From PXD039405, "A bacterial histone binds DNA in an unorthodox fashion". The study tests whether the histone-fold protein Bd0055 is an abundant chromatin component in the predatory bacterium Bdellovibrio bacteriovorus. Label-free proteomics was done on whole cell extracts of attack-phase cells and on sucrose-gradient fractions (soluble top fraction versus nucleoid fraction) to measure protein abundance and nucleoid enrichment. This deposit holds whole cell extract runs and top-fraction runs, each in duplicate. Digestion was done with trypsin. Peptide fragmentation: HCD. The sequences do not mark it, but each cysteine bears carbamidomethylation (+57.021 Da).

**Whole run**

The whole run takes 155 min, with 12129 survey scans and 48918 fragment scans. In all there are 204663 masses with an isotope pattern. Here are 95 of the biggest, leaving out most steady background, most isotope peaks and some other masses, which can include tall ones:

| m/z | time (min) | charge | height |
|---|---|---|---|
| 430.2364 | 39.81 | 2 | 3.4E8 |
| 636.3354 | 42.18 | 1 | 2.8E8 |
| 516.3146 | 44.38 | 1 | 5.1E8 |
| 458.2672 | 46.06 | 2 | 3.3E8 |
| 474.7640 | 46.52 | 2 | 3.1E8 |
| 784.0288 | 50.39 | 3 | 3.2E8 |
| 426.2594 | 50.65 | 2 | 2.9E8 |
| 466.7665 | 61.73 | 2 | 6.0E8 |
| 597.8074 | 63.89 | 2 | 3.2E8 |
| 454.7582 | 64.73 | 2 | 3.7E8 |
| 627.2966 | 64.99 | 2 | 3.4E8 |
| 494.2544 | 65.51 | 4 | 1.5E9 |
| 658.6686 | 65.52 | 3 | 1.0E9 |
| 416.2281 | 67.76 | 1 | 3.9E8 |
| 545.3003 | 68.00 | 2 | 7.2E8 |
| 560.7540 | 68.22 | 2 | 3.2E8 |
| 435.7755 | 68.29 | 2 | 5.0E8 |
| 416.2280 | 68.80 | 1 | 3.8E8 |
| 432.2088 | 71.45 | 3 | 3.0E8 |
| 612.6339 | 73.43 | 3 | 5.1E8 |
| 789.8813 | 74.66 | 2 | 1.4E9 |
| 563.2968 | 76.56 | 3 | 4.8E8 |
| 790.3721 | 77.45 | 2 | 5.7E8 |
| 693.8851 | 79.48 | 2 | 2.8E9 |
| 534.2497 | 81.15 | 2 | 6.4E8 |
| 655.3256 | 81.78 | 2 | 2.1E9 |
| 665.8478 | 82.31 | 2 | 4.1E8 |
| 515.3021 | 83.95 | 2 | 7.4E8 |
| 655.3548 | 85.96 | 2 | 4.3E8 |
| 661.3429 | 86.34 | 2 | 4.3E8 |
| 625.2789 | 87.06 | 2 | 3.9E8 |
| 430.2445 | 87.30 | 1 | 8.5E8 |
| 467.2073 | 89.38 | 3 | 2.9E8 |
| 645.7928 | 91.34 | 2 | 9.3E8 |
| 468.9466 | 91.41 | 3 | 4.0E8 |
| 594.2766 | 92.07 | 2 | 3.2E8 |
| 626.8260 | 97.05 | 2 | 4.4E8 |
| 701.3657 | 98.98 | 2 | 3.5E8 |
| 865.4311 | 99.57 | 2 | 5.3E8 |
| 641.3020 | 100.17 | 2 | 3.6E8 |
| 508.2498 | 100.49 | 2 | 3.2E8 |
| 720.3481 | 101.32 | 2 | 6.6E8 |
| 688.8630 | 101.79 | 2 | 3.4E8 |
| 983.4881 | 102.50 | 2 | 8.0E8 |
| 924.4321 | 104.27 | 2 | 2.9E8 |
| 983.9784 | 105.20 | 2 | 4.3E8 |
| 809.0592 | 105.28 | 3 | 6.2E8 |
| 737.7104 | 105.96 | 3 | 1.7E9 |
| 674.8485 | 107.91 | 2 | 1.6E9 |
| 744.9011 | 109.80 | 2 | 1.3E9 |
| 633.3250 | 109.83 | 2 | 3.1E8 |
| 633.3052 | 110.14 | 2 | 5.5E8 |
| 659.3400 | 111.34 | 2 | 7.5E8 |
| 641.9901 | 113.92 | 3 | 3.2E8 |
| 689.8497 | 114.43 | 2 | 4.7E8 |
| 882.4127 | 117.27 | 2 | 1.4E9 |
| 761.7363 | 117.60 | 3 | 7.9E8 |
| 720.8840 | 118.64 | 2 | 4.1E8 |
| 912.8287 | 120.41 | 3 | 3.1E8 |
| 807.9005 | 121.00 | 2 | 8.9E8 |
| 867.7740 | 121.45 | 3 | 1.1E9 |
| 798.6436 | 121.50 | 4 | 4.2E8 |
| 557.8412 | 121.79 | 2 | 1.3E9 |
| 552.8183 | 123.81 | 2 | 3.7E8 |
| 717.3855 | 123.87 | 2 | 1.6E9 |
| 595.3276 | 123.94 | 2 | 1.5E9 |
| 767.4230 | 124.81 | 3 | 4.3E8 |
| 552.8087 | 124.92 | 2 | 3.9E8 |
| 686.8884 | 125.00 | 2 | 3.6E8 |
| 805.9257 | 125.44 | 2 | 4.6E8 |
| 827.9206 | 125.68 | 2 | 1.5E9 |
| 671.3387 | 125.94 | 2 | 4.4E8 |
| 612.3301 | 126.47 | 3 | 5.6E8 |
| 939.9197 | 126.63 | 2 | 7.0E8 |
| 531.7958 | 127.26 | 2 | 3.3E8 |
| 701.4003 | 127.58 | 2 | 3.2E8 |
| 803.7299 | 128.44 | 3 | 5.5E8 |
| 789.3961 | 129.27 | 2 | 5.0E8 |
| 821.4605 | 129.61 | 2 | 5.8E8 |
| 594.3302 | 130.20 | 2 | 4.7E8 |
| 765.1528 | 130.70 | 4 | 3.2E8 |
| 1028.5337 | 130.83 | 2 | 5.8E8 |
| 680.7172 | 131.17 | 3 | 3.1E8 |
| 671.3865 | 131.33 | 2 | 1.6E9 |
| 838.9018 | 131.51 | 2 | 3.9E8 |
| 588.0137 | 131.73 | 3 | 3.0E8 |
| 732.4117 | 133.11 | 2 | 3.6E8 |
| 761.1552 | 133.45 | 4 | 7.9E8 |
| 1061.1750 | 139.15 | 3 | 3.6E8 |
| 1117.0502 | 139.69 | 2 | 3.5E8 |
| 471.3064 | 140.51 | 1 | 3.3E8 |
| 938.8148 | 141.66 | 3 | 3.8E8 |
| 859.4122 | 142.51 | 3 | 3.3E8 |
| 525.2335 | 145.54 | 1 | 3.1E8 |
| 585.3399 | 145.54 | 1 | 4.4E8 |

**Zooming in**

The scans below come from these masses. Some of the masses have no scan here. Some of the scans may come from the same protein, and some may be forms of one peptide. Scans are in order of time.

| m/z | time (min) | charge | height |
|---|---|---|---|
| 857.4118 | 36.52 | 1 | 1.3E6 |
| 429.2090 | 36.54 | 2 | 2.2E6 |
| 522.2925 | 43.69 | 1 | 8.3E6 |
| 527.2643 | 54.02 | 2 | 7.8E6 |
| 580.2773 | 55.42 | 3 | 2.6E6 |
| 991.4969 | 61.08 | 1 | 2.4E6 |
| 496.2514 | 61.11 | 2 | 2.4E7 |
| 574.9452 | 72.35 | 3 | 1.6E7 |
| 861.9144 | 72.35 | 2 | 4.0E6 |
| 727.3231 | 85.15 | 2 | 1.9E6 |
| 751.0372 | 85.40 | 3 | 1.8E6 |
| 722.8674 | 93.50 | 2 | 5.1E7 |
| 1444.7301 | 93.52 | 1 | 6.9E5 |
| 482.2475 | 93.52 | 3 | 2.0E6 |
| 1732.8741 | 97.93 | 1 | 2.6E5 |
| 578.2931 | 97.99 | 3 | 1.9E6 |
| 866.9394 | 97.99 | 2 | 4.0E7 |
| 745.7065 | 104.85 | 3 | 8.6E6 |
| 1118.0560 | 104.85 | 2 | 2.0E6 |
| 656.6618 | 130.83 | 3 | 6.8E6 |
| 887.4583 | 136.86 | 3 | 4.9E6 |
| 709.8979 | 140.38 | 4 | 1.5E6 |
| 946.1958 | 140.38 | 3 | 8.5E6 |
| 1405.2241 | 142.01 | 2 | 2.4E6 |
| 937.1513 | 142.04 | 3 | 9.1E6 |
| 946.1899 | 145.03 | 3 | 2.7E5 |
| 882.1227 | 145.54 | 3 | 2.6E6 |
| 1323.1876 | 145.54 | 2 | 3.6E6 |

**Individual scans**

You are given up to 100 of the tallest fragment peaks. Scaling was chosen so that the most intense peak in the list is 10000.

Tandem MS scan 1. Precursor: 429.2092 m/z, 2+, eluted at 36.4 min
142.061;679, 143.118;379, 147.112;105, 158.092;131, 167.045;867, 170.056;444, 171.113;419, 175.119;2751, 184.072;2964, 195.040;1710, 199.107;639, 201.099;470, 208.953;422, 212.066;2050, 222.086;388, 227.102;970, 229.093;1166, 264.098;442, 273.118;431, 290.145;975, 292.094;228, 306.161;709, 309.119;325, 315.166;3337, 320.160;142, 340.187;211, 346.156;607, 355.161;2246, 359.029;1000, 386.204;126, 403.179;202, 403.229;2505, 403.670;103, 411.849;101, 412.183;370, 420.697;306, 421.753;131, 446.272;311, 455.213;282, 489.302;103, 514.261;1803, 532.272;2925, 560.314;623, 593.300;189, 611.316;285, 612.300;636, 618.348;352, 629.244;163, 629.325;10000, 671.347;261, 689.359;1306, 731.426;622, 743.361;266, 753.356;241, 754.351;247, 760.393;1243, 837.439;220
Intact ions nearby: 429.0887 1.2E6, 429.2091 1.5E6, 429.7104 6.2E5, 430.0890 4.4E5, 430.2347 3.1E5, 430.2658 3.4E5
Labelled peaks: 175.119 y1 | 290.145 y2 | 403.229 y3 | 532.272 y4 | 629.325 y5 | 315.166 y5++ | 743.361 y6 | 229.093 b2 | 158.092 y1-NH3 | 273.118 y2-NH3 | 386.204 y3-NH3 | 514.261 y4-H2O | 611.316 y5-H2O | 612.300 y5-NH3 | 306.161 y5-H2O++ | 212.066 b2-NH3 | 309.119 b3-NH3 | 201.099 a2 | 420.697 precursor-NH3++ | 199.107 internal PE-CO | 227.102 internal PE | 340.187 internal PEI | 455.213 internal PEID
Putative peptide: NNPEIDR (0.99)
Source protein: Flagellin (flaA, Q6MQQ2)

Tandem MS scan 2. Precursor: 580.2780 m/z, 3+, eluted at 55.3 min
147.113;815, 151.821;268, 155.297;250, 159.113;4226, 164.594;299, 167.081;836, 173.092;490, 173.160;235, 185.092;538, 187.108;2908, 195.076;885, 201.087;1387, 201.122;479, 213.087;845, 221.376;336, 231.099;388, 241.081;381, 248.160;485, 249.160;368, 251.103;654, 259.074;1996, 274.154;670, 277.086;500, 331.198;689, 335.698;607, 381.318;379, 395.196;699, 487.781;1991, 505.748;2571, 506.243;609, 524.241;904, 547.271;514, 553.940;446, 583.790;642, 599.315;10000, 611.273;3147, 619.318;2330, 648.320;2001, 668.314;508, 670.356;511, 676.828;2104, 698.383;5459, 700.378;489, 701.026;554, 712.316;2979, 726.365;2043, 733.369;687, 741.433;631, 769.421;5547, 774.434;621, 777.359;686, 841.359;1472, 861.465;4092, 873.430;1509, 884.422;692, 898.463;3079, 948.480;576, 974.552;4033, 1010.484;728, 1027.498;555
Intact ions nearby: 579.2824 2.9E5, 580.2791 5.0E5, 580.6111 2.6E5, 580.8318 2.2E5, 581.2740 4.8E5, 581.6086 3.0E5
Labelled peaks: 147.113 y1 | 248.160 y2 | 395.196 y3 | 524.241 y4 | 611.273 y5 | 712.316 y6 | 841.359 y7 | 599.315 b5 | 698.383 b6 | 769.421 b7 | 898.463 b8 | 1027.498 b9 | 331.198 y3-CH4SO | 547.271 y5-CH4SO | 648.320 y6-CH4SO | 777.359 y7-CH4SO | 1010.484 b9-NH3 | 505.748 b9-NH3++ | 173.092 internal AE-CO | 201.087 internal AE | 213.087 internal ET-H2O | 231.099 internal ET | 259.074 internal EM[Oxidation]-H2O | 277.086 internal EM[Oxidation]
Putative peptide: IRDVDVAEETSEM[Oxidation]TK (0.99)
Source protein: Flagellin (flaA, Q6MQQ2)

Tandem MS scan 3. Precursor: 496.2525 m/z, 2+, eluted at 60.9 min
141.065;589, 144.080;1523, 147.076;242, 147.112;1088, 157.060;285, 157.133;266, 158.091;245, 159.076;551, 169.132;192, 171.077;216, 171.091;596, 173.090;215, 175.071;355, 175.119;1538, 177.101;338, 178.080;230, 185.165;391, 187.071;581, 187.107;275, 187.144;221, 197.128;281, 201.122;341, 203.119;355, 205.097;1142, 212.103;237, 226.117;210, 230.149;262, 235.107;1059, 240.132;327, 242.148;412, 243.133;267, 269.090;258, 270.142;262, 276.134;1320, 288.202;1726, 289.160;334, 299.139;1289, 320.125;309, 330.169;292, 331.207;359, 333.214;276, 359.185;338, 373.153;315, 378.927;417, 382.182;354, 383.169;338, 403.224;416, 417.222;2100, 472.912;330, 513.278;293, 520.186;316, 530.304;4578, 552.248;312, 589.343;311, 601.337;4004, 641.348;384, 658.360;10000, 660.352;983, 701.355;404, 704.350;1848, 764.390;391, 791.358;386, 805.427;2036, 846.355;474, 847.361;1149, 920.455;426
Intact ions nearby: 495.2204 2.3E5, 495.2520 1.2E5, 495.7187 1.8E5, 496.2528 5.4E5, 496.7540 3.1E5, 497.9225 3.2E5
Labelled peaks: 175.119 y1 | 289.160 y2 | 417.222 y3 | 530.304 y4 | 601.337 y5 | 658.360 y6 | 805.427 y7 | 920.455 y8 | 187.071 b2 | 158.091 y1-NH3 | 513.278 y4-NH3 | 373.153 b4-H2O | 159.076 a2 | 177.101 internal FG-CO | 205.097 internal FG | 242.148 internal IQ | 276.134 internal FGA | 320.125 internal DFG
Putative peptide: ADFGAIQNR (0.99)
Source protein: Flagellin (flaA, Q6MQQ2)

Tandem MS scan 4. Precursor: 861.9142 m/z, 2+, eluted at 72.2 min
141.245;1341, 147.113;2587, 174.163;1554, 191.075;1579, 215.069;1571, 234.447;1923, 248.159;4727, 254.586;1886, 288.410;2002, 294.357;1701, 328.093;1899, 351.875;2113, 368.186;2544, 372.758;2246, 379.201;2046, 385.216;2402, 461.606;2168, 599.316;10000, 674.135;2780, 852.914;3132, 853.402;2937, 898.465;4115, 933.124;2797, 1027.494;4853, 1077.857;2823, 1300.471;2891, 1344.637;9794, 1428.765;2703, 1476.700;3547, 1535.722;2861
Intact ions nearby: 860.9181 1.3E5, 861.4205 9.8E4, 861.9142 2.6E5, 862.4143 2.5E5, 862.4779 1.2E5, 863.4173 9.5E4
Compared with scan 2, this peptide measures about 16.00 Da lighter. The peaks in common include scan 2's b5, b8, b9, y1 and y2. Moved by the same mass: scan 2's y3 to 379.201.
Labelled peaks: 147.113 y1 | 248.159 y2 | 379.201 y3 | 385.216 b3 | 599.316 b5 | 898.465 b8 | 1027.494 b9 | 1344.637 b12 | 368.186 b3-NH3 | 852.914 precursor-H2O++ | 853.402 precursor-NH3++
Putative peptide: IRDVDVAEETSEMTK (0.99)
Source protein: Flagellin (flaA, Q6MQQ2)

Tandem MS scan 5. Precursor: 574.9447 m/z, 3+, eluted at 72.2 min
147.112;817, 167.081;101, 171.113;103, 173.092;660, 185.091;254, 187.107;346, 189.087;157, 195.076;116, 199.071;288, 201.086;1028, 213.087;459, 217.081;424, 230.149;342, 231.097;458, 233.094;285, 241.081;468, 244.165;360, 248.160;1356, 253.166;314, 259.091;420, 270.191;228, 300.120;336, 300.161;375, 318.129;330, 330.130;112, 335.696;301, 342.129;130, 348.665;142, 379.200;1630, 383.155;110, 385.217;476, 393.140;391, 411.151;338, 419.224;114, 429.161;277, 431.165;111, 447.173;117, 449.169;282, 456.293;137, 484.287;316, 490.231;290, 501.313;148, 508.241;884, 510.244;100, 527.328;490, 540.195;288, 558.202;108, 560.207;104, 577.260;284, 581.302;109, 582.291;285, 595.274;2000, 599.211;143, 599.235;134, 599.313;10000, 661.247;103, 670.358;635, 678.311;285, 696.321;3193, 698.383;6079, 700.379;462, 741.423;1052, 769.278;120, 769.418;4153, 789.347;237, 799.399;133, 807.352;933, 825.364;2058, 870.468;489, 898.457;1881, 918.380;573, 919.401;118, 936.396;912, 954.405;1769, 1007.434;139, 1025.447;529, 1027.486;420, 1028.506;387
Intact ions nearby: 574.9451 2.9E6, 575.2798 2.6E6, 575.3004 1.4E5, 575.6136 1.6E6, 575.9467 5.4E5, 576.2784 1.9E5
The same neutral mass as scan 4, in a different charge state and at about the same time. Recurring here: that scan's b3, b5, b8, y1, y2 and y3.
Labelled peaks: 147.112 y1 | 248.160 y2 | 379.200 y3 | 508.241 y4 | 595.274 y5 | 696.321 y6 | 348.665 y6++ | 825.364 y7 | 954.405 y8 | 1025.447 y9 | 270.191 b2 | 385.217 b3 | 484.287 b4 | 599.313 b5 | 300.161 b5++ | 698.383 b6 | 769.418 b7 | 898.457 b8 | 230.149 y2-H2O | 490.231 y4-H2O | 577.260 y5-H2O | 678.311 y6-H2O | 807.352 y7-H2O | 936.396 y8-H2O | 1007.434 y9-H2O | 253.166 b2-NH3 | 581.302 b5-H2O | 582.291 b5-NH3 | 456.293 a4 | 741.423 a7 | 870.468 a8 | 171.113 internal VA | 173.092 internal AE-CO | 189.087 internal TS | 199.071 internal SE-H2O | 201.086 internal AE | 213.087 internal ET-H2O | 217.081 internal SE | 231.097 internal ET | 233.094 internal MT | 241.081 internal EE-H2O | 259.091 internal EE | 300.120 internal ETS-H2O | 318.129 internal ETS | 330.130 internal DVD | 447.173 internal EETS | 449.169 internal TSEM
Putative peptide: IRDVDVAEETSEMTK (0.99)
Source protein: Flagellin (flaA, Q6MQQ2)

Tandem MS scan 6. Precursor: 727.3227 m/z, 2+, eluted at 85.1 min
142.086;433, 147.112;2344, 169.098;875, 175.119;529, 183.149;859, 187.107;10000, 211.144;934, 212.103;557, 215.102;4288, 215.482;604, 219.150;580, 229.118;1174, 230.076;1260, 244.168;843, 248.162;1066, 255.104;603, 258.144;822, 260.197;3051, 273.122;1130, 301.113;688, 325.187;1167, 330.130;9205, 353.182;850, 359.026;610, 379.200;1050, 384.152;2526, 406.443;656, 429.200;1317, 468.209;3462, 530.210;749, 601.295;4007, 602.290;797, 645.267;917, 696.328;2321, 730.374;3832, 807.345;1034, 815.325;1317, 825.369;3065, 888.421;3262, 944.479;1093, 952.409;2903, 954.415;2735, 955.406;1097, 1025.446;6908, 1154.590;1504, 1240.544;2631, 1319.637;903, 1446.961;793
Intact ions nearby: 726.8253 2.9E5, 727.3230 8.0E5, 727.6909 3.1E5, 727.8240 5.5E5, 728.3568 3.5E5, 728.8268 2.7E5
Relative to scan 5, this peptide measures about 269.18 Da lighter. Shared peaks include that scan's y1, y2, y3, y6, y7, y8 and y9. Shifted by that mass: scan 5's b4 to 215.102 (b2 here), b5 to 330.130 (b3 here), b6 to 429.200 (b4 here).
Labelled peaks: 147.112 y1 | 248.162 y2 | 379.200 y3 | 696.328 y6 | 825.369 y7 | 954.415 y8 | 1025.446 y9 | 215.102 b2 | 330.130 b3 | 429.200 b4 | 807.345 y7-H2O | 187.107 a2
Putative peptide: DVDVAEETSEMTK (0.99)
Source protein: Flagellin (flaA, Q6MQQ2)

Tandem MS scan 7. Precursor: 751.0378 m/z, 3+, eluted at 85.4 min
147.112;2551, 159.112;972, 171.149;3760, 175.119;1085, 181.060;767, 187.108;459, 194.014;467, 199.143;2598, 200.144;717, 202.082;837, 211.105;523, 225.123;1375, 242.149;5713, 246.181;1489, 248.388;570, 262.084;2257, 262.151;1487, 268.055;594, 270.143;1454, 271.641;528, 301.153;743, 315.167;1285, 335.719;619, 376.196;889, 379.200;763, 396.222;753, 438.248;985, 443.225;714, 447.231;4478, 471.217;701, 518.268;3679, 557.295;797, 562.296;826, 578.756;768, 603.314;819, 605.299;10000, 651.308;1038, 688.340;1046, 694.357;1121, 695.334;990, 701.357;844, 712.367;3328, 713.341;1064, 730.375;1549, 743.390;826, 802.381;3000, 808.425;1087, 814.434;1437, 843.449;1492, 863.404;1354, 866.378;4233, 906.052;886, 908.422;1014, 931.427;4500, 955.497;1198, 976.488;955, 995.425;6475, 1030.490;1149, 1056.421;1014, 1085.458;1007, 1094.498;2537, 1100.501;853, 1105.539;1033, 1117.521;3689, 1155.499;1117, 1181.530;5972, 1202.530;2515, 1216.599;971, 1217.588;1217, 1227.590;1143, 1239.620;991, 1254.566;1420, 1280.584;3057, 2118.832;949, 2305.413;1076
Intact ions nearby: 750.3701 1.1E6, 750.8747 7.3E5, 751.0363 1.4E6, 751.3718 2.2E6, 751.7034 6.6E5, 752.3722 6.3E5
Labelled peaks: 175.119 y1 | 262.151 y2 | 376.196 y3 | 447.231 y4 | 518.268 y5 | 605.299 y6 | 866.378 y8 | 995.425 y9 | 1094.498 y10 | 1181.530 y11 | 1280.584 y12 | 242.149 b2 | 730.375 b7 | 843.449 b8 | 688.340 y7-CH4SO | 802.381 y8-CH4SO | 931.427 y9-CH4SO | 1030.490 y10-CH4SO | 1117.521 y11-CH4SO | 1216.599 y12-CH4SO | 225.123 b2-NH3 | 712.367 b7-H2O | 713.341 b7-NH3 | 159.112 internal VS-CO | 187.108 internal VS | 202.082 internal SN | 262.084 internal NM[Oxidation] | 301.153 internal VSN | 315.167 internal SNI | 443.225 internal SNIQ
Putative peptide: LQSTVSNIQVSVENM[Oxidation]SAANSR (0.99)
Source protein: Flagellin (flaA, Q6MQQ2)

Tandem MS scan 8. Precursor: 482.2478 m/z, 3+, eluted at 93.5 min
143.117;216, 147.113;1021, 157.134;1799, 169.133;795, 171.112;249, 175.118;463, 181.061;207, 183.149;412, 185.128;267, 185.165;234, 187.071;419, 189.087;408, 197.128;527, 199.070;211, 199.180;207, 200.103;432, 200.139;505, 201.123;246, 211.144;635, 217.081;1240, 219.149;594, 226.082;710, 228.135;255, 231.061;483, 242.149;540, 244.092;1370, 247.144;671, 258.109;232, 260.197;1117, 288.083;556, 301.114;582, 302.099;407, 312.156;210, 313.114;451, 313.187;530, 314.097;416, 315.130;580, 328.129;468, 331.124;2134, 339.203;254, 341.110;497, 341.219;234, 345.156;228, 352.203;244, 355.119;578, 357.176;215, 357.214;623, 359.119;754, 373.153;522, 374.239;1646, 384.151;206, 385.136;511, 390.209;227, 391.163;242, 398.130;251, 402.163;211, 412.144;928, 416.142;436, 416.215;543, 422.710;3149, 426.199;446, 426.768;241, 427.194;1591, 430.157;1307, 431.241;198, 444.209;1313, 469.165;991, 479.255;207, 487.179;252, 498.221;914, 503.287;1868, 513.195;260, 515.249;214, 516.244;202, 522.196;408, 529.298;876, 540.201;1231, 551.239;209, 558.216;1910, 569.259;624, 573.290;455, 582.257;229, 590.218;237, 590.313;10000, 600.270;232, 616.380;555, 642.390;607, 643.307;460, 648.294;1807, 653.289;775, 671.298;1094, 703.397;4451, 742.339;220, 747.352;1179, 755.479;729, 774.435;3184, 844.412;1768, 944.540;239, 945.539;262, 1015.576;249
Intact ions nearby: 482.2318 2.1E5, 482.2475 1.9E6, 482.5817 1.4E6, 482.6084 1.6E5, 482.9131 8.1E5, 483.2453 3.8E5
Labelled peaks: 147.113 y1 | 260.197 y2 | 374.239 y3 | 503.287 y4 | 590.313 y5 | 703.397 y6 | 352.203 y6++ | 774.435 y7 | 944.540 y9 | 1015.576 y10 | 244.092 b3 | 359.119 b4 | 430.157 b5 | 558.216 b7 | 671.298 b8 | 742.339 b9 | 357.214 y3-NH3 | 573.290 y5-NH3 | 226.082 b3-H2O | 341.110 b4-H2O | 412.144 b5-H2O | 540.201 b7-H2O | 653.289 b8-H2O | 331.124 a4 | 402.163 a5 | 643.307 a8 | 143.117 internal GL-CO | 157.134 internal LA-CO | 171.112 internal GL | 185.128 internal LA | 187.071 internal DA | 189.087 internal SE-CO | 199.070 internal SE-H2O | 200.103 internal AAG | 200.139 internal NL-CO | 201.123 internal IS | 217.081 internal SE | 228.135 internal NL | 231.061 internal DD | 242.149 internal AGL | 258.109 internal DAA | 288.083 internal GDD | 302.099 internal DDA | 313.187 internal AAGL | 315.130 internal DAAG | 357.176 internal ENL | 444.209 internal ISEN | 945.539 y9 isotope
Putative peptide: AGDDAAGLAISENLK (0.99)
Source protein: Flagellin (flaA, Q6MQQ2)

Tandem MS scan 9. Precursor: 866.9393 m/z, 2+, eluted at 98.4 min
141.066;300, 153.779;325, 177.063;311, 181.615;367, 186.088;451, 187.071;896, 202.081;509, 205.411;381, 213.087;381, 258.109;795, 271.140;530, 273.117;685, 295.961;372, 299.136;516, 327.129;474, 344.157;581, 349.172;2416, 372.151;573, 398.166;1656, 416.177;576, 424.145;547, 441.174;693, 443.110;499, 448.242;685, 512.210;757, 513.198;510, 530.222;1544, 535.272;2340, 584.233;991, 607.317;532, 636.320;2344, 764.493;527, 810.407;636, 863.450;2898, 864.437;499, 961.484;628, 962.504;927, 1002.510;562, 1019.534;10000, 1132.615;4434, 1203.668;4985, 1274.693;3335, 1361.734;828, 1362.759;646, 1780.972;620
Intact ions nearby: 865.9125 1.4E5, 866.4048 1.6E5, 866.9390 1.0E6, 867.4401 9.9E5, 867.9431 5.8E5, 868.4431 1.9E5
Labelled peaks: 349.172 y3 | 448.242 y4 | 535.272 y5 | 636.320 y6 | 863.450 y8 | 962.504 y9 | 1019.534 y10 | 1132.615 y11 | 1203.668 y12 | 1274.693 y13 | 1361.734 y14 | 187.071 b2 | 258.109 b3 | 372.151 b4 | 530.222 b6 | 1002.510 y10-NH3 | 441.174 b5-H2O | 512.210 b6-H2O | 513.198 b6-NH3 | 584.233 b7-NH3 | 344.157 a4 | 186.088 internal AN | 202.081 internal NS | 271.140 internal GVN | 273.117 internal ANS
Putative peptide: ADANSAALGVNLTSVSDK (0.99)
Source protein: Flagellin (flaA, Q6MQQ2)

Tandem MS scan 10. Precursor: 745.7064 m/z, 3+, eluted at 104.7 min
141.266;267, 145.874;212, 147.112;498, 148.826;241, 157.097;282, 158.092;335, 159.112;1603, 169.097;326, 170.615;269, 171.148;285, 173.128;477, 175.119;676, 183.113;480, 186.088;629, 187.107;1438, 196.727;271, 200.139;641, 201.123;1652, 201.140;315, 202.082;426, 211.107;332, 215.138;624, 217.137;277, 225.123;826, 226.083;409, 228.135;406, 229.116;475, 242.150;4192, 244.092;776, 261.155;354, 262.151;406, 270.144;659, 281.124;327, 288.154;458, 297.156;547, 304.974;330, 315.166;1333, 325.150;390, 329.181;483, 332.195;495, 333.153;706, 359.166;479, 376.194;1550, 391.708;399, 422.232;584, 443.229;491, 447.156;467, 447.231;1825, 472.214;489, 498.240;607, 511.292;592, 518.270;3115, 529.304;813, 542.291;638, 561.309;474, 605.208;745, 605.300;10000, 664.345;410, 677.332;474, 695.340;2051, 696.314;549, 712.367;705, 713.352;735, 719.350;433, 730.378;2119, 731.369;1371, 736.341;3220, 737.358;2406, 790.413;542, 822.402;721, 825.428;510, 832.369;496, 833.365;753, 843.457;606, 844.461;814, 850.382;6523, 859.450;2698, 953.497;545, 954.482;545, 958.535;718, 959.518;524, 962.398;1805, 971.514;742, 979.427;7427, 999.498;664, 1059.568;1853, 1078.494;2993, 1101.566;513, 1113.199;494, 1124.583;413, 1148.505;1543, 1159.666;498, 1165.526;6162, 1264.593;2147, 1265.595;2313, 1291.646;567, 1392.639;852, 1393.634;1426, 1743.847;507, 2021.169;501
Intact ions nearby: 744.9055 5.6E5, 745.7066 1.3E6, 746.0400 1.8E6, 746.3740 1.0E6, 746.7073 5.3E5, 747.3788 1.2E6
Against scan 7, the neutral mass is about 15.99 Da lighter. Recurring here: that scan's b7, b8, y1, y2, y3, y4, y5 and y6. Moved by the same mass: scan 7's y8 to 850.382, y9 to 979.427, y10 to 1078.494, y11 to 1165.526, y12 to 1264.593.
Labelled peaks: 175.119 y1 | 262.151 y2 | 376.194 y3 | 447.231 y4 | 518.270 y5 | 605.300 y6 | 736.341 y7 | 850.382 y8 | 979.427 y9 | 1078.494 y10 | 1165.526 y11 | 1264.593 y12 | 242.150 b2 | 329.181 b3 | 730.378 b7 | 843.457 b8 | 971.514 b9 | 158.092 y1-NH3 | 359.166 y3-NH3 | 832.369 y8-H2O | 833.365 y8-NH3 | 962.398 y9-NH3 | 1148.505 y11-NH3 | 225.123 b2-NH3 | 511.292 b5-H2O | 712.367 b7-H2O | 713.352 b7-NH3 | 953.497 b9-H2O | 954.482 b9-NH3 | 159.112 internal VS-CO | 169.097 internal VS-H2O | 173.128 internal TV-CO | 183.113 internal TV-H2O | 187.107 internal VS | 200.139 internal NI-CO | 201.123 internal TV | 202.082 internal SN | 211.107 internal VE-H2O | 226.083 internal EN-H2O | 228.135 internal NI | 229.116 internal VE | 244.092 internal EN | 270.144 internal STV-H2O | 288.154 internal STV | 297.156 internal SNI-H2O | 315.166 internal SNI | 1265.595 y12 isotope
Putative peptide: LQSTVSNIQVSVENMSAANSR (0.99)
Source protein: Flagellin (flaA, Q6MQQ2)
Apparently also in the isolation window: QGFVTVGLEVENAK, 2+, precursor 745.90. Ions: 147.112 y1 | 186.088 b2 | 332.195 y3 | 333.153 b3 | 859.450 y8 | 1059.568 y10

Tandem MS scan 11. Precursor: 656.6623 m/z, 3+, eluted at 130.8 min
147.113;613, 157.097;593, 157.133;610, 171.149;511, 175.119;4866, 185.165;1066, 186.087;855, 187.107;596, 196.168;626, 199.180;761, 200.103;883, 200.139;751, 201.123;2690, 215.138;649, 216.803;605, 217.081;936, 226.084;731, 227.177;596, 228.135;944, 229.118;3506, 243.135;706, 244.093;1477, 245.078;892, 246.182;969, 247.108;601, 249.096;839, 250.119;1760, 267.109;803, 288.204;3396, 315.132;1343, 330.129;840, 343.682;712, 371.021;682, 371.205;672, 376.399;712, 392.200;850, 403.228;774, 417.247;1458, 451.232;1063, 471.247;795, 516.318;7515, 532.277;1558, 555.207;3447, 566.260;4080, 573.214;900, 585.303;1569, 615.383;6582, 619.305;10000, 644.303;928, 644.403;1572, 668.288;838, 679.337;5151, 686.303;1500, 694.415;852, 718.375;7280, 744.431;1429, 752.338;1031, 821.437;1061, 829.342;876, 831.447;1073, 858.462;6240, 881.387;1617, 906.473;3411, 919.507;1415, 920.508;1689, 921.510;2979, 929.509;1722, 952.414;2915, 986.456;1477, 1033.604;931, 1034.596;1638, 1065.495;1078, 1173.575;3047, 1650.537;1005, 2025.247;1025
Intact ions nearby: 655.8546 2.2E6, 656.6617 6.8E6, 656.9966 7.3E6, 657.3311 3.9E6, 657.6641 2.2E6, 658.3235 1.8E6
Labelled peaks: 175.119 y1 | 403.228 y3 | 532.277 y4 | 619.305 y5 | 718.375 y6 | 831.447 y7 | 371.205 b3-H2O | 585.303 b5-NH3
Putative peptide: QFLNVEYDQLVSEIDR (0.90)
Source protein: Flagellin (flaA, Q6MQQ2)
Apparently also in the isolation window: EHWELGEALNIIDFER, 3+, precursor 657.66. Ions: 267.109 b2 | 451.232 y3 | 566.260 y4 | 679.337 y5 | 752.338 b6 | 906.473 y7 | 952.414 b8 | 1065.495 b9

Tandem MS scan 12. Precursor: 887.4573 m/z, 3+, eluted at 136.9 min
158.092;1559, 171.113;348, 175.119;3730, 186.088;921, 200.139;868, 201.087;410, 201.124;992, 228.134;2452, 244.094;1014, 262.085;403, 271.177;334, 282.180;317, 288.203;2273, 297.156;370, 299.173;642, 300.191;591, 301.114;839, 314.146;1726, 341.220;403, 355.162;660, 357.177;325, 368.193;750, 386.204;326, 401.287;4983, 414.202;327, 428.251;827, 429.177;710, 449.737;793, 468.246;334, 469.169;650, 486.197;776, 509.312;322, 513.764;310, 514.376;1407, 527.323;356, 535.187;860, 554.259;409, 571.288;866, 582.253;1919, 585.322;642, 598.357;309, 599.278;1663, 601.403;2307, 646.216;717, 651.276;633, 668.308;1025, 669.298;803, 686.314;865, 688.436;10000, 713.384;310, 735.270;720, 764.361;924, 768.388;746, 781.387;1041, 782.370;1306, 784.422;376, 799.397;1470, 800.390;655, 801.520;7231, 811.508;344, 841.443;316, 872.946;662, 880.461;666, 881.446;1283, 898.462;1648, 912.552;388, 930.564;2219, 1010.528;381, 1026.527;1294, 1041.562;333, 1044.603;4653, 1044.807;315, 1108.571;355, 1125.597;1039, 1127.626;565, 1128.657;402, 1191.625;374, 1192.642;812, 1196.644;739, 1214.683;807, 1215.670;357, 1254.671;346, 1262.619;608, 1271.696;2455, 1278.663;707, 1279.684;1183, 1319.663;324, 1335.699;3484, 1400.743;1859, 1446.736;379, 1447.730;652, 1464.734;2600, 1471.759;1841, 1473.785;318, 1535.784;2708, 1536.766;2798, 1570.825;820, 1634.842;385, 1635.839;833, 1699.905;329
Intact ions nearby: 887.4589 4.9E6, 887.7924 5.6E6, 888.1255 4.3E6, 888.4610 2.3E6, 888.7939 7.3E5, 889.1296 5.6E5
Labelled peaks: 175.119 y1 | 288.203 y2 | 401.287 y3 | 514.376 y4 | 601.403 y5 | 688.436 y6 | 801.520 y7 | 930.564 y8 | 1044.603 y9 | 1191.625 y10 | 1278.663 y11 | 1335.699 y12 | 1464.734 y13 | 1535.784 y14 | 768.388 y14++ | 1634.842 y15 | 186.088 b2 | 314.146 b3 | 429.177 b4 | 486.197 b5 | 599.278 b6 | 686.314 b7 | 799.397 b8 | 898.462 b9 | 1026.527 b10 | 1125.597 b11 | 1196.644 b12 | 271.177 y2-NH3 | 912.552 y8-H2O | 1214.683 y11-CH4SO | 1271.696 y12-CH4SO | 1400.743 y13-CH4SO | 1446.736 y13-H2O | 1447.730 y13-NH3 | 872.946 y16-H2O++ | 469.169 b5-NH3 | 582.253 b6-NH3 | 668.308 b7-H2O | 781.387 b8-H2O | 782.370 b8-NH3 | 880.461 b9-H2O | 1108.571 b11-NH3 | 158.092 a2 | 571.288 a6 | 881.446 precursor-H2O+++ | 171.113 internal GI | 200.139 internal VQ-CO | 201.087 internal AE | 201.124 internal IS | 228.134 internal VQ | 244.094 internal QD | 262.085 internal M[Oxidation]N | 282.180 internal SLV-H2O | 299.173 internal QVA | 300.191 internal SLV | 301.114 internal QDG | 341.220 internal LVQ | 357.177 internal NEI | 414.202 internal QDGI | 428.251 internal SLVQ
Putative peptide: NAQDGISLVQVAEGSM[Oxidation]NEISSILIR (0.99)
Source protein: Flagellin (flaA, Q6MQQ2)

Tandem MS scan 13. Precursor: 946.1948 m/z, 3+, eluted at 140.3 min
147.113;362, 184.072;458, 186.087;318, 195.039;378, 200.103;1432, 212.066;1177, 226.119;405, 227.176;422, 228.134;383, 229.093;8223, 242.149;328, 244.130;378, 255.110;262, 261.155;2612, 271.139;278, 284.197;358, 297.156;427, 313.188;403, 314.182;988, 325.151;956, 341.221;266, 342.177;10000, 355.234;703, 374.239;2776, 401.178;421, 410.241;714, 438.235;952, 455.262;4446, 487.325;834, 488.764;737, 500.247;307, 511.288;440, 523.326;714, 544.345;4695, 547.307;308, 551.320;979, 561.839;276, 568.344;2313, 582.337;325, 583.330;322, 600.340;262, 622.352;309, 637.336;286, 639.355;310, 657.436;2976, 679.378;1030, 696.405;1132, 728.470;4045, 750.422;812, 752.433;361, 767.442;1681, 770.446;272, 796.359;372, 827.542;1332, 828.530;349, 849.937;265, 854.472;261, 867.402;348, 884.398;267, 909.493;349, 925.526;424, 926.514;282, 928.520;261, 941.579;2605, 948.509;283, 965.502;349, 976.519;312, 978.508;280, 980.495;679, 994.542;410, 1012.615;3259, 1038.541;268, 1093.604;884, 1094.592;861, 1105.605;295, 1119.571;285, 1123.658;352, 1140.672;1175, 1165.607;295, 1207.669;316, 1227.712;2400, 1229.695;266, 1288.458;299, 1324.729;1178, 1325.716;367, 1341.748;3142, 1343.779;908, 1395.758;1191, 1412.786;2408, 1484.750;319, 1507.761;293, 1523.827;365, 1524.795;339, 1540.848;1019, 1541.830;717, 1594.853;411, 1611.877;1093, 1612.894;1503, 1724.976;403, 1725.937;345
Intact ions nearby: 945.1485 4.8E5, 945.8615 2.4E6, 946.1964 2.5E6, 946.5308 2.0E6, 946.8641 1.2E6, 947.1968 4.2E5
Labelled peaks: 147.113 y1 | 261.155 y2 | 374.239 y3 | 487.325 y4 | 544.345 y5 | 657.436 y6 | 728.470 y7 | 827.542 y8 | 941.579 y9 | 1012.615 y10 | 1140.672 y11 | 1227.712 y12 | 1341.748 y13 | 1412.786 y14 | 1540.848 y15 | 1611.877 y16 | 1724.976 y17 | 229.093 b2 | 342.177 b3 | 455.262 b4 | 568.344 b5 | 696.405 b6 | 767.442 b7 | 244.130 y2-NH3 | 1123.658 y11-NH3 | 1324.729 y13-NH3 | 1395.758 y14-NH3 | 1523.827 y15-NH3 | 1594.853 y16-NH3 | 854.472 y17-NH3++ | 212.066 b2-NH3 | 325.151 b3-NH3 | 438.235 b4-NH3 | 551.320 b5-NH3 | 679.378 b6-NH3 | 750.422 b7-NH3 | 994.542 b10-H2O | 1093.604 b11-H2O | 1094.592 b11-NH3 | 1207.669 b12-NH3 | 314.182 a3 | 186.087 internal AN | 200.103 internal QA | 227.176 internal IL | 228.134 internal NI | 242.149 internal LQ | 271.139 internal AQA | 284.197 internal VLA | 313.188 internal LQA | 341.221 internal NIL | 355.234 internal LLQ | 401.178 internal QANS | 1612.894 y16 isotope
Putative peptide: NNILLQAGTSVLAQANSQANVALGLLNK as its M+1 isotope (0.99)
Source protein: Flagellin (flaA, Q6MQQ2)

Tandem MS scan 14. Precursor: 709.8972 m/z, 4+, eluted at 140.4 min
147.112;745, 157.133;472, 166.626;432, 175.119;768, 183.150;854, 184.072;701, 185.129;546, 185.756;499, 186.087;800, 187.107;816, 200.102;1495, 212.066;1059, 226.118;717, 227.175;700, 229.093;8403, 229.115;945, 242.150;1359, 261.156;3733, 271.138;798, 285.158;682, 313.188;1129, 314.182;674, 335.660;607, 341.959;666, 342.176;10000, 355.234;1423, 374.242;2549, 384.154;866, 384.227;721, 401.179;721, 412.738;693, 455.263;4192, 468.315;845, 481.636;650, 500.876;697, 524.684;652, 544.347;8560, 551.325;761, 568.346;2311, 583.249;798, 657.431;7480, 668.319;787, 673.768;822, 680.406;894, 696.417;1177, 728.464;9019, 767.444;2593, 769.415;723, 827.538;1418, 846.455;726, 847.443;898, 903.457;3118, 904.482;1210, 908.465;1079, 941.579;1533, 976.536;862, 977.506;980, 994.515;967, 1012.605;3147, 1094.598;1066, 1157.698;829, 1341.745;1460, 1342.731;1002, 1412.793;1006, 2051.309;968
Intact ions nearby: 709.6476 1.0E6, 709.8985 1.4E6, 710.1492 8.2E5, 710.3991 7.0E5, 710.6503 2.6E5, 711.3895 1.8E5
Labelled peaks: 147.112 y1 | 261.156 y2 | 374.242 y3 | 544.347 y5 | 657.431 y6 | 728.464 y7 | 827.538 y8 | 941.579 y9 | 1012.605 y10 | 1341.745 y13 | 1412.793 y14 | 229.093 b2 | 342.176 b3 | 455.263 b4 | 568.346 b5 | 767.444 b7 | 212.066 b2-NH3 | 551.325 b5-NH3 | 1094.598 b11-NH3 | 314.182 a3 | 157.133 internal LA-CO | 185.129 internal LA | 186.087 internal AN | 187.107 internal SV | 200.102 internal QA | 227.175 internal IL | 242.150 internal LQ | 271.138 internal AQA | 285.158 internal ANV | 313.188 internal LQA | 355.234 internal LLQ | 384.227 internal LAQA | 401.179 internal QANS
Putative peptide: NNILLQAGTSVLAQANSQANVALGLLNK as its M+1 isotope (0.95)
Source protein: Flagellin (flaA, Q6MQQ2)

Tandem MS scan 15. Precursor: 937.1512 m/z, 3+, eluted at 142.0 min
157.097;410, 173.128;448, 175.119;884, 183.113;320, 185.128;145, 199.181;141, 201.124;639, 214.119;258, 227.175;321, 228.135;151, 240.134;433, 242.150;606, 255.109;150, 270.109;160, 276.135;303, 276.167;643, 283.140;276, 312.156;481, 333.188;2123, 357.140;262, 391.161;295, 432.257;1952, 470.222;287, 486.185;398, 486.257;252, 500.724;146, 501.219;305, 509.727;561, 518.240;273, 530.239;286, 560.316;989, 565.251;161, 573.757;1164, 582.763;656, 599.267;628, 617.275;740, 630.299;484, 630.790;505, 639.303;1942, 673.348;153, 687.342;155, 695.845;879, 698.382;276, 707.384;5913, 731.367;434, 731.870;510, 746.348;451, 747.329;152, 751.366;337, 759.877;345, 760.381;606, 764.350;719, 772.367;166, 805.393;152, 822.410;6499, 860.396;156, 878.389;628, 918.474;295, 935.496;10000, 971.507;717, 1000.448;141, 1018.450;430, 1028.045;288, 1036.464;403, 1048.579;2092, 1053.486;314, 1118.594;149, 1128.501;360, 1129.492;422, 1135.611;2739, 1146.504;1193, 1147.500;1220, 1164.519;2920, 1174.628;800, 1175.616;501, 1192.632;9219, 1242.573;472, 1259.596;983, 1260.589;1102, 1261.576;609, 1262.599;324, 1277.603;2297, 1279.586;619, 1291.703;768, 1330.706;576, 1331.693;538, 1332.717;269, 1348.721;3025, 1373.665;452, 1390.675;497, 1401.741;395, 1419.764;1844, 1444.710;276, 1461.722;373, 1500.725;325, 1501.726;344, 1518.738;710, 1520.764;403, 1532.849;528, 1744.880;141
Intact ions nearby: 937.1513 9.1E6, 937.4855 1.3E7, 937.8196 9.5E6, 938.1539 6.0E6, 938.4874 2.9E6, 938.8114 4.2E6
Labelled peaks: 175.119 y1 | 276.167 y2 | 333.188 y3 | 432.257 y4 | 560.316 y5 | 707.384 y6 | 822.410 y7 | 935.496 y8 | 1048.579 y9 | 1135.611 y10 | 1192.632 y11 | 1291.703 y12 | 1348.721 y13 | 1419.764 y14 | 1532.849 y15 | 201.124 b2 | 617.275 b6 | 764.350 b7 | 878.389 b8 | 1036.464 b10 | 1164.519 b11 | 1277.603 b12 | 1390.675 b13 | 1461.722 b14 | 1518.738 b15 | 918.474 y8-NH3 | 1118.594 y10-NH3 | 1174.628 y11-H2O | 1175.616 y11-NH3 | 1330.706 y13-H2O | 1331.693 y13-NH3 | 1401.741 y14-H2O | 183.113 b2-H2O | 312.156 b3-H2O | 470.222 b5-H2O | 599.267 b6-H2O | 1018.450 b10-H2O | 1146.504 b11-H2O | 1147.500 b11-NH3 | 1259.596 b12-H2O | 1373.665 b13-NH3 | 1444.710 b14-NH3 | 1500.725 b15-H2O | 1501.726 b15-NH3 | 173.128 a2 | 157.097 internal GV | 185.128 internal LA | 199.181 internal LL-CO | 214.119 internal GVG | 227.175 internal LL | 228.135 internal QV | 242.150 internal QL | 276.135 internal FQ | 391.161 internal EFN | 1260.589 b12-H2O isotope
Putative peptide: ISEGTEFNGTQLLAGVGSILDFQVGTR (0.99)
Source protein: Flagellin (flaA, Q6MQQ2)

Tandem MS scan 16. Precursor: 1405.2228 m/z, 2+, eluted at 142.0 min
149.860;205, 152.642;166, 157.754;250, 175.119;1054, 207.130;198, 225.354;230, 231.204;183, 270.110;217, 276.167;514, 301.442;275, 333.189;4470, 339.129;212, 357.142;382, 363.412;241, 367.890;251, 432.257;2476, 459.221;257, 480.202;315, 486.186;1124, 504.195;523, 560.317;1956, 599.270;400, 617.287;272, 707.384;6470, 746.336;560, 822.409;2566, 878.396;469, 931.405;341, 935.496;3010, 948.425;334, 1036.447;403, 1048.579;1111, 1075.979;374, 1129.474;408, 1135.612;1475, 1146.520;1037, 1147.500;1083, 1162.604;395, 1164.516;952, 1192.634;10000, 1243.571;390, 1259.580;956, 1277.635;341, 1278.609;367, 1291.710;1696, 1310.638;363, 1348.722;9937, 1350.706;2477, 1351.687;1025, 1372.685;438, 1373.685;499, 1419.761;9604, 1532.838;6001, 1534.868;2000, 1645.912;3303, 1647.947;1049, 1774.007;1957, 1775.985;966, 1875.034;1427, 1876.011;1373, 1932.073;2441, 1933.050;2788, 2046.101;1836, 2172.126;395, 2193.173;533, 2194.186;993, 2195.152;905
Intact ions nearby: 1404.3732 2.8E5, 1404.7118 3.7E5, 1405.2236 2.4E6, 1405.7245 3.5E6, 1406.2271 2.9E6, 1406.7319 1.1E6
Same neutral mass as scan 15, in a different charge state and at about the same time. Recurring here: that scan's y8, y9, y10, y11, y12, y13, y14 and y15.
Labelled peaks: 175.119 y1 | 276.167 y2 | 333.189 y3 | 432.257 y4 | 560.317 y5 | 707.384 y6 | 822.409 y7 | 935.496 y8 | 1048.579 y9 | 1135.612 y10 | 1192.634 y11 | 1291.710 y12 | 1348.722 y13 | 1419.761 y14 | 1532.838 y15 | 1875.034 y18 | 1932.073 y19 | 2046.101 y20 | 2193.173 y21 | 878.396 b8 | 1164.516 b11 | 599.270 b6-H2O | 746.336 b7-H2O | 1147.500 b11-NH3 | 1372.685 b13-H2O | 1373.685 b13-H2O isotope | 2194.186 y21 isotope
Putative peptide: ISEGTEFNGTQLLAGVGSILDFQVGTR (0.99)
Source protein: Flagellin (flaA, Q6MQQ2)

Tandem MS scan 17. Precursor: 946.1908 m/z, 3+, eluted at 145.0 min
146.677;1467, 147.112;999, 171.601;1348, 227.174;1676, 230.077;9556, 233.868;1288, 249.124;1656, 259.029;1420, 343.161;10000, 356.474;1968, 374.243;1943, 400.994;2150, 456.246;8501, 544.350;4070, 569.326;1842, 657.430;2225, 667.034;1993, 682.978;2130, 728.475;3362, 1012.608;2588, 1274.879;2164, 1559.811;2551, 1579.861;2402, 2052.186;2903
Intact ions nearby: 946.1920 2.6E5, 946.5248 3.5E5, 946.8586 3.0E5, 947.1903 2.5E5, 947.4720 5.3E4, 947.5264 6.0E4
Labelled peaks: 147.112 y1 | 374.243 y3 | 544.350 y5 | 657.430 y6 | 728.475 y7 | 1012.608 y10 | 230.077 b2 | 343.161 b3 | 456.246 b4 | 569.326 b5 | 227.174 internal IL
Putative peptide: N[Deamidated]NILLQAGTSVLAQANSQANVALGLLNK (0.55); or NN[Deamidated]ILLQAGTSVLAQANSQANVALGLLNK (0.35)
Localization is not certain.
Source protein: Flagellin (flaA, Q6MQQ2)

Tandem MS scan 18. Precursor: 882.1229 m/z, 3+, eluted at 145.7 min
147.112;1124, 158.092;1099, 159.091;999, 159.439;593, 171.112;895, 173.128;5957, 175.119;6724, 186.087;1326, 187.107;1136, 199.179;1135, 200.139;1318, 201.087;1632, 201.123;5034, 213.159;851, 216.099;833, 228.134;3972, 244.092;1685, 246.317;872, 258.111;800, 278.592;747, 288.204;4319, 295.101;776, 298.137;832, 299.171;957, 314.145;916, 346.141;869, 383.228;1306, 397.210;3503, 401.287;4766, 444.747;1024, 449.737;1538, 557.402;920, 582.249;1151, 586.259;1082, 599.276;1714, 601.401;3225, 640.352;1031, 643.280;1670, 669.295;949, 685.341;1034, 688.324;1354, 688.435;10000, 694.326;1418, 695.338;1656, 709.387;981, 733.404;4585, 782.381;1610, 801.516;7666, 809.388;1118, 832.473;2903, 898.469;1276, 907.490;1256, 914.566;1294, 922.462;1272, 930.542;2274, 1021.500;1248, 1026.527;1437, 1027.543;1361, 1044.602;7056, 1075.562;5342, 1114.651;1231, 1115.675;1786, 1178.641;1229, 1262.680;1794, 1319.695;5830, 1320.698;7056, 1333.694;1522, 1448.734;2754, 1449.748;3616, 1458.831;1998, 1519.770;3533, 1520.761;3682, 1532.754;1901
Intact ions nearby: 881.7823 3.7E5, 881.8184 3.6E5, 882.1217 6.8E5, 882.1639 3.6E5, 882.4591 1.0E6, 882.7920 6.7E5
Relative to scan 12, this peptide measures about 16.00 Da lighter. The peaks in common include scan 12's b10, y1, y2, y3, y5, y6, y7 and y9. Moved by the same mass: that scan's y11 to 1262.680, y12 to 1319.695, y13 to 1448.734, y14 to 1519.770.
Labelled peaks: 175.119 y1 | 288.204 y2 | 401.287 y3 | 601.401 y5 | 688.435 y6 | 801.516 y7 | 1044.602 y9 | 1262.680 y11 | 1319.695 y12 | 1448.734 y13 | 1519.770 y14 | 186.087 b2 | 314.145 b3 | 599.276 b6 | 898.469 b9 | 1026.527 b10 | 582.249 b6-NH3 | 158.092 a2 | 171.112 internal GI | 173.128 internal IS-CO | 200.139 internal VQ-CO | 201.087 internal AE | 201.123 internal IS | 213.159 internal LV | 216.099 internal QD-CO | 228.134 internal VQ | 244.092 internal QD | 299.171 internal QVA | 1320.698 y12 isotope | 1449.748 y13 isotope | 1520.761 y14 isotope
Putative peptide: NAQDGISLVQVAEGSMNEISSILIR (0.99)
Source protein: Flagellin (flaA, Q6MQQ2)

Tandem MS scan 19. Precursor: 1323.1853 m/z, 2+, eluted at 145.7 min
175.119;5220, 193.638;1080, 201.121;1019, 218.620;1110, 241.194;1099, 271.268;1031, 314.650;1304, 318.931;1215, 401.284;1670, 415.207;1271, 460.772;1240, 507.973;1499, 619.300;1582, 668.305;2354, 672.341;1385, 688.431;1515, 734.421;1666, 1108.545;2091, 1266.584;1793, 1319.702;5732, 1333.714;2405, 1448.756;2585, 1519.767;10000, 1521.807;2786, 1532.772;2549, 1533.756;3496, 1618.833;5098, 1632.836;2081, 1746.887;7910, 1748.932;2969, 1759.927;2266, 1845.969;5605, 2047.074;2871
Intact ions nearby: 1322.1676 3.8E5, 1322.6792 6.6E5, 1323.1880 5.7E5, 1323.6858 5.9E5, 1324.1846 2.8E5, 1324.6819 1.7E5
Labelled peaks: 175.119 y1 | 401.284 y3 | 688.431 y6 | 1319.702 y12 | 1448.756 y13 | 1519.767 y14 | 1618.833 y15 | 1746.887 y16 | 1845.969 y17 | 668.305 b7-H2O | 1108.545 b11-NH3 | 201.121 internal IS
Putative peptide: NAQDGISLVQVAEGSMNEISSILIR as its M+1 isotope (0.90)
Source protein: Flagellin (flaA, Q6MQQ2)

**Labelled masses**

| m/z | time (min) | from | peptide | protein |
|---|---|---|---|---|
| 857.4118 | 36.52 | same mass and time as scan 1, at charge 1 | NNPEIDR | flaA |
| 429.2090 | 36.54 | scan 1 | NNPEIDR | flaA |
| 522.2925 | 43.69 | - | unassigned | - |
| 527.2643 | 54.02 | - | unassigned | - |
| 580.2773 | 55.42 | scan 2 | IRDVDVAEETSEM[Oxidation]TK | flaA |
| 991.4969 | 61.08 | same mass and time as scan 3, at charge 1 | ADFGAIQNR | flaA |
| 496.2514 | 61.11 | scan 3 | ADFGAIQNR | flaA |
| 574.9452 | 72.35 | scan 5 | IRDVDVAEETSEMTK | flaA |
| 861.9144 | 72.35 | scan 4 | IRDVDVAEETSEMTK | flaA |
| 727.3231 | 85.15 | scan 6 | DVDVAEETSEMTK | flaA |
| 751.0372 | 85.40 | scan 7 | LQSTVSNIQVSVENM[Oxidation]SAANSR | flaA |
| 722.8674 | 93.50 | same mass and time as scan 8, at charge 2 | AGDDAAGLAISENLK | flaA |
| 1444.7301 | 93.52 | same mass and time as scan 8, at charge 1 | AGDDAAGLAISENLK | flaA |
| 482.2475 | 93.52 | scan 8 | AGDDAAGLAISENLK | flaA |
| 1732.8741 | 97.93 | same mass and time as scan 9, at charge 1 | ADANSAALGVNLTSVSDK | flaA |
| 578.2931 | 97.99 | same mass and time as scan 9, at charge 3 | ADANSAALGVNLTSVSDK | flaA |
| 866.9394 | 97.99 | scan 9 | ADANSAALGVNLTSVSDK | flaA |
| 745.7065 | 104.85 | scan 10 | LQSTVSNIQVSVENMSAANSR | flaA |
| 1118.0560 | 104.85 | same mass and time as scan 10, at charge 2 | LQSTVSNIQVSVENMSAANSR | flaA |
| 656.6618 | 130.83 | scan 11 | QFLNVEYDQLVSEIDR | flaA |
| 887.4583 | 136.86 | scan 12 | NAQDGISLVQVAEGSM[Oxidation]NEISSILIR | flaA |
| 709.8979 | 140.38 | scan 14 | NNILLQAGTSVLAQANSQANVALGLLNK as its M+1 isotope | flaA |
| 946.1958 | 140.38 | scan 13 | NNILLQAGTSVLAQANSQANVALGLLNK as its M+1 isotope | flaA |
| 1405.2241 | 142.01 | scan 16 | ISEGTEFNGTQLLAGVGSILDFQVGTR | flaA |
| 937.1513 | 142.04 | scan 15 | ISEGTEFNGTQLLAGVGSILDFQVGTR | flaA |
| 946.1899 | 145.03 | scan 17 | N[Deamidated]NILLQAGTSVLAQANSQANVALGLLNK (site uncertain) | flaA |
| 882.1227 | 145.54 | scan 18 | NAQDGISLVQVAEGSMNEISSILIR | flaA |
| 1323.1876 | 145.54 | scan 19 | NAQDGISLVQVAEGSMNEISSILIR as its M+1 isotope | flaA |

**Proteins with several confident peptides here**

- Scans 1, 2, 3, 4, 5, 6, 7, 8, 9, 10, 11, 12, 13, 14, 15, 16, 17, 18 and 19: 11 peptides of Flagellin (flaA, Q6MQQ2). These scans cover residues 41-55, 67-91, 110-159, 167-184 and 206-278 of its 282 residues.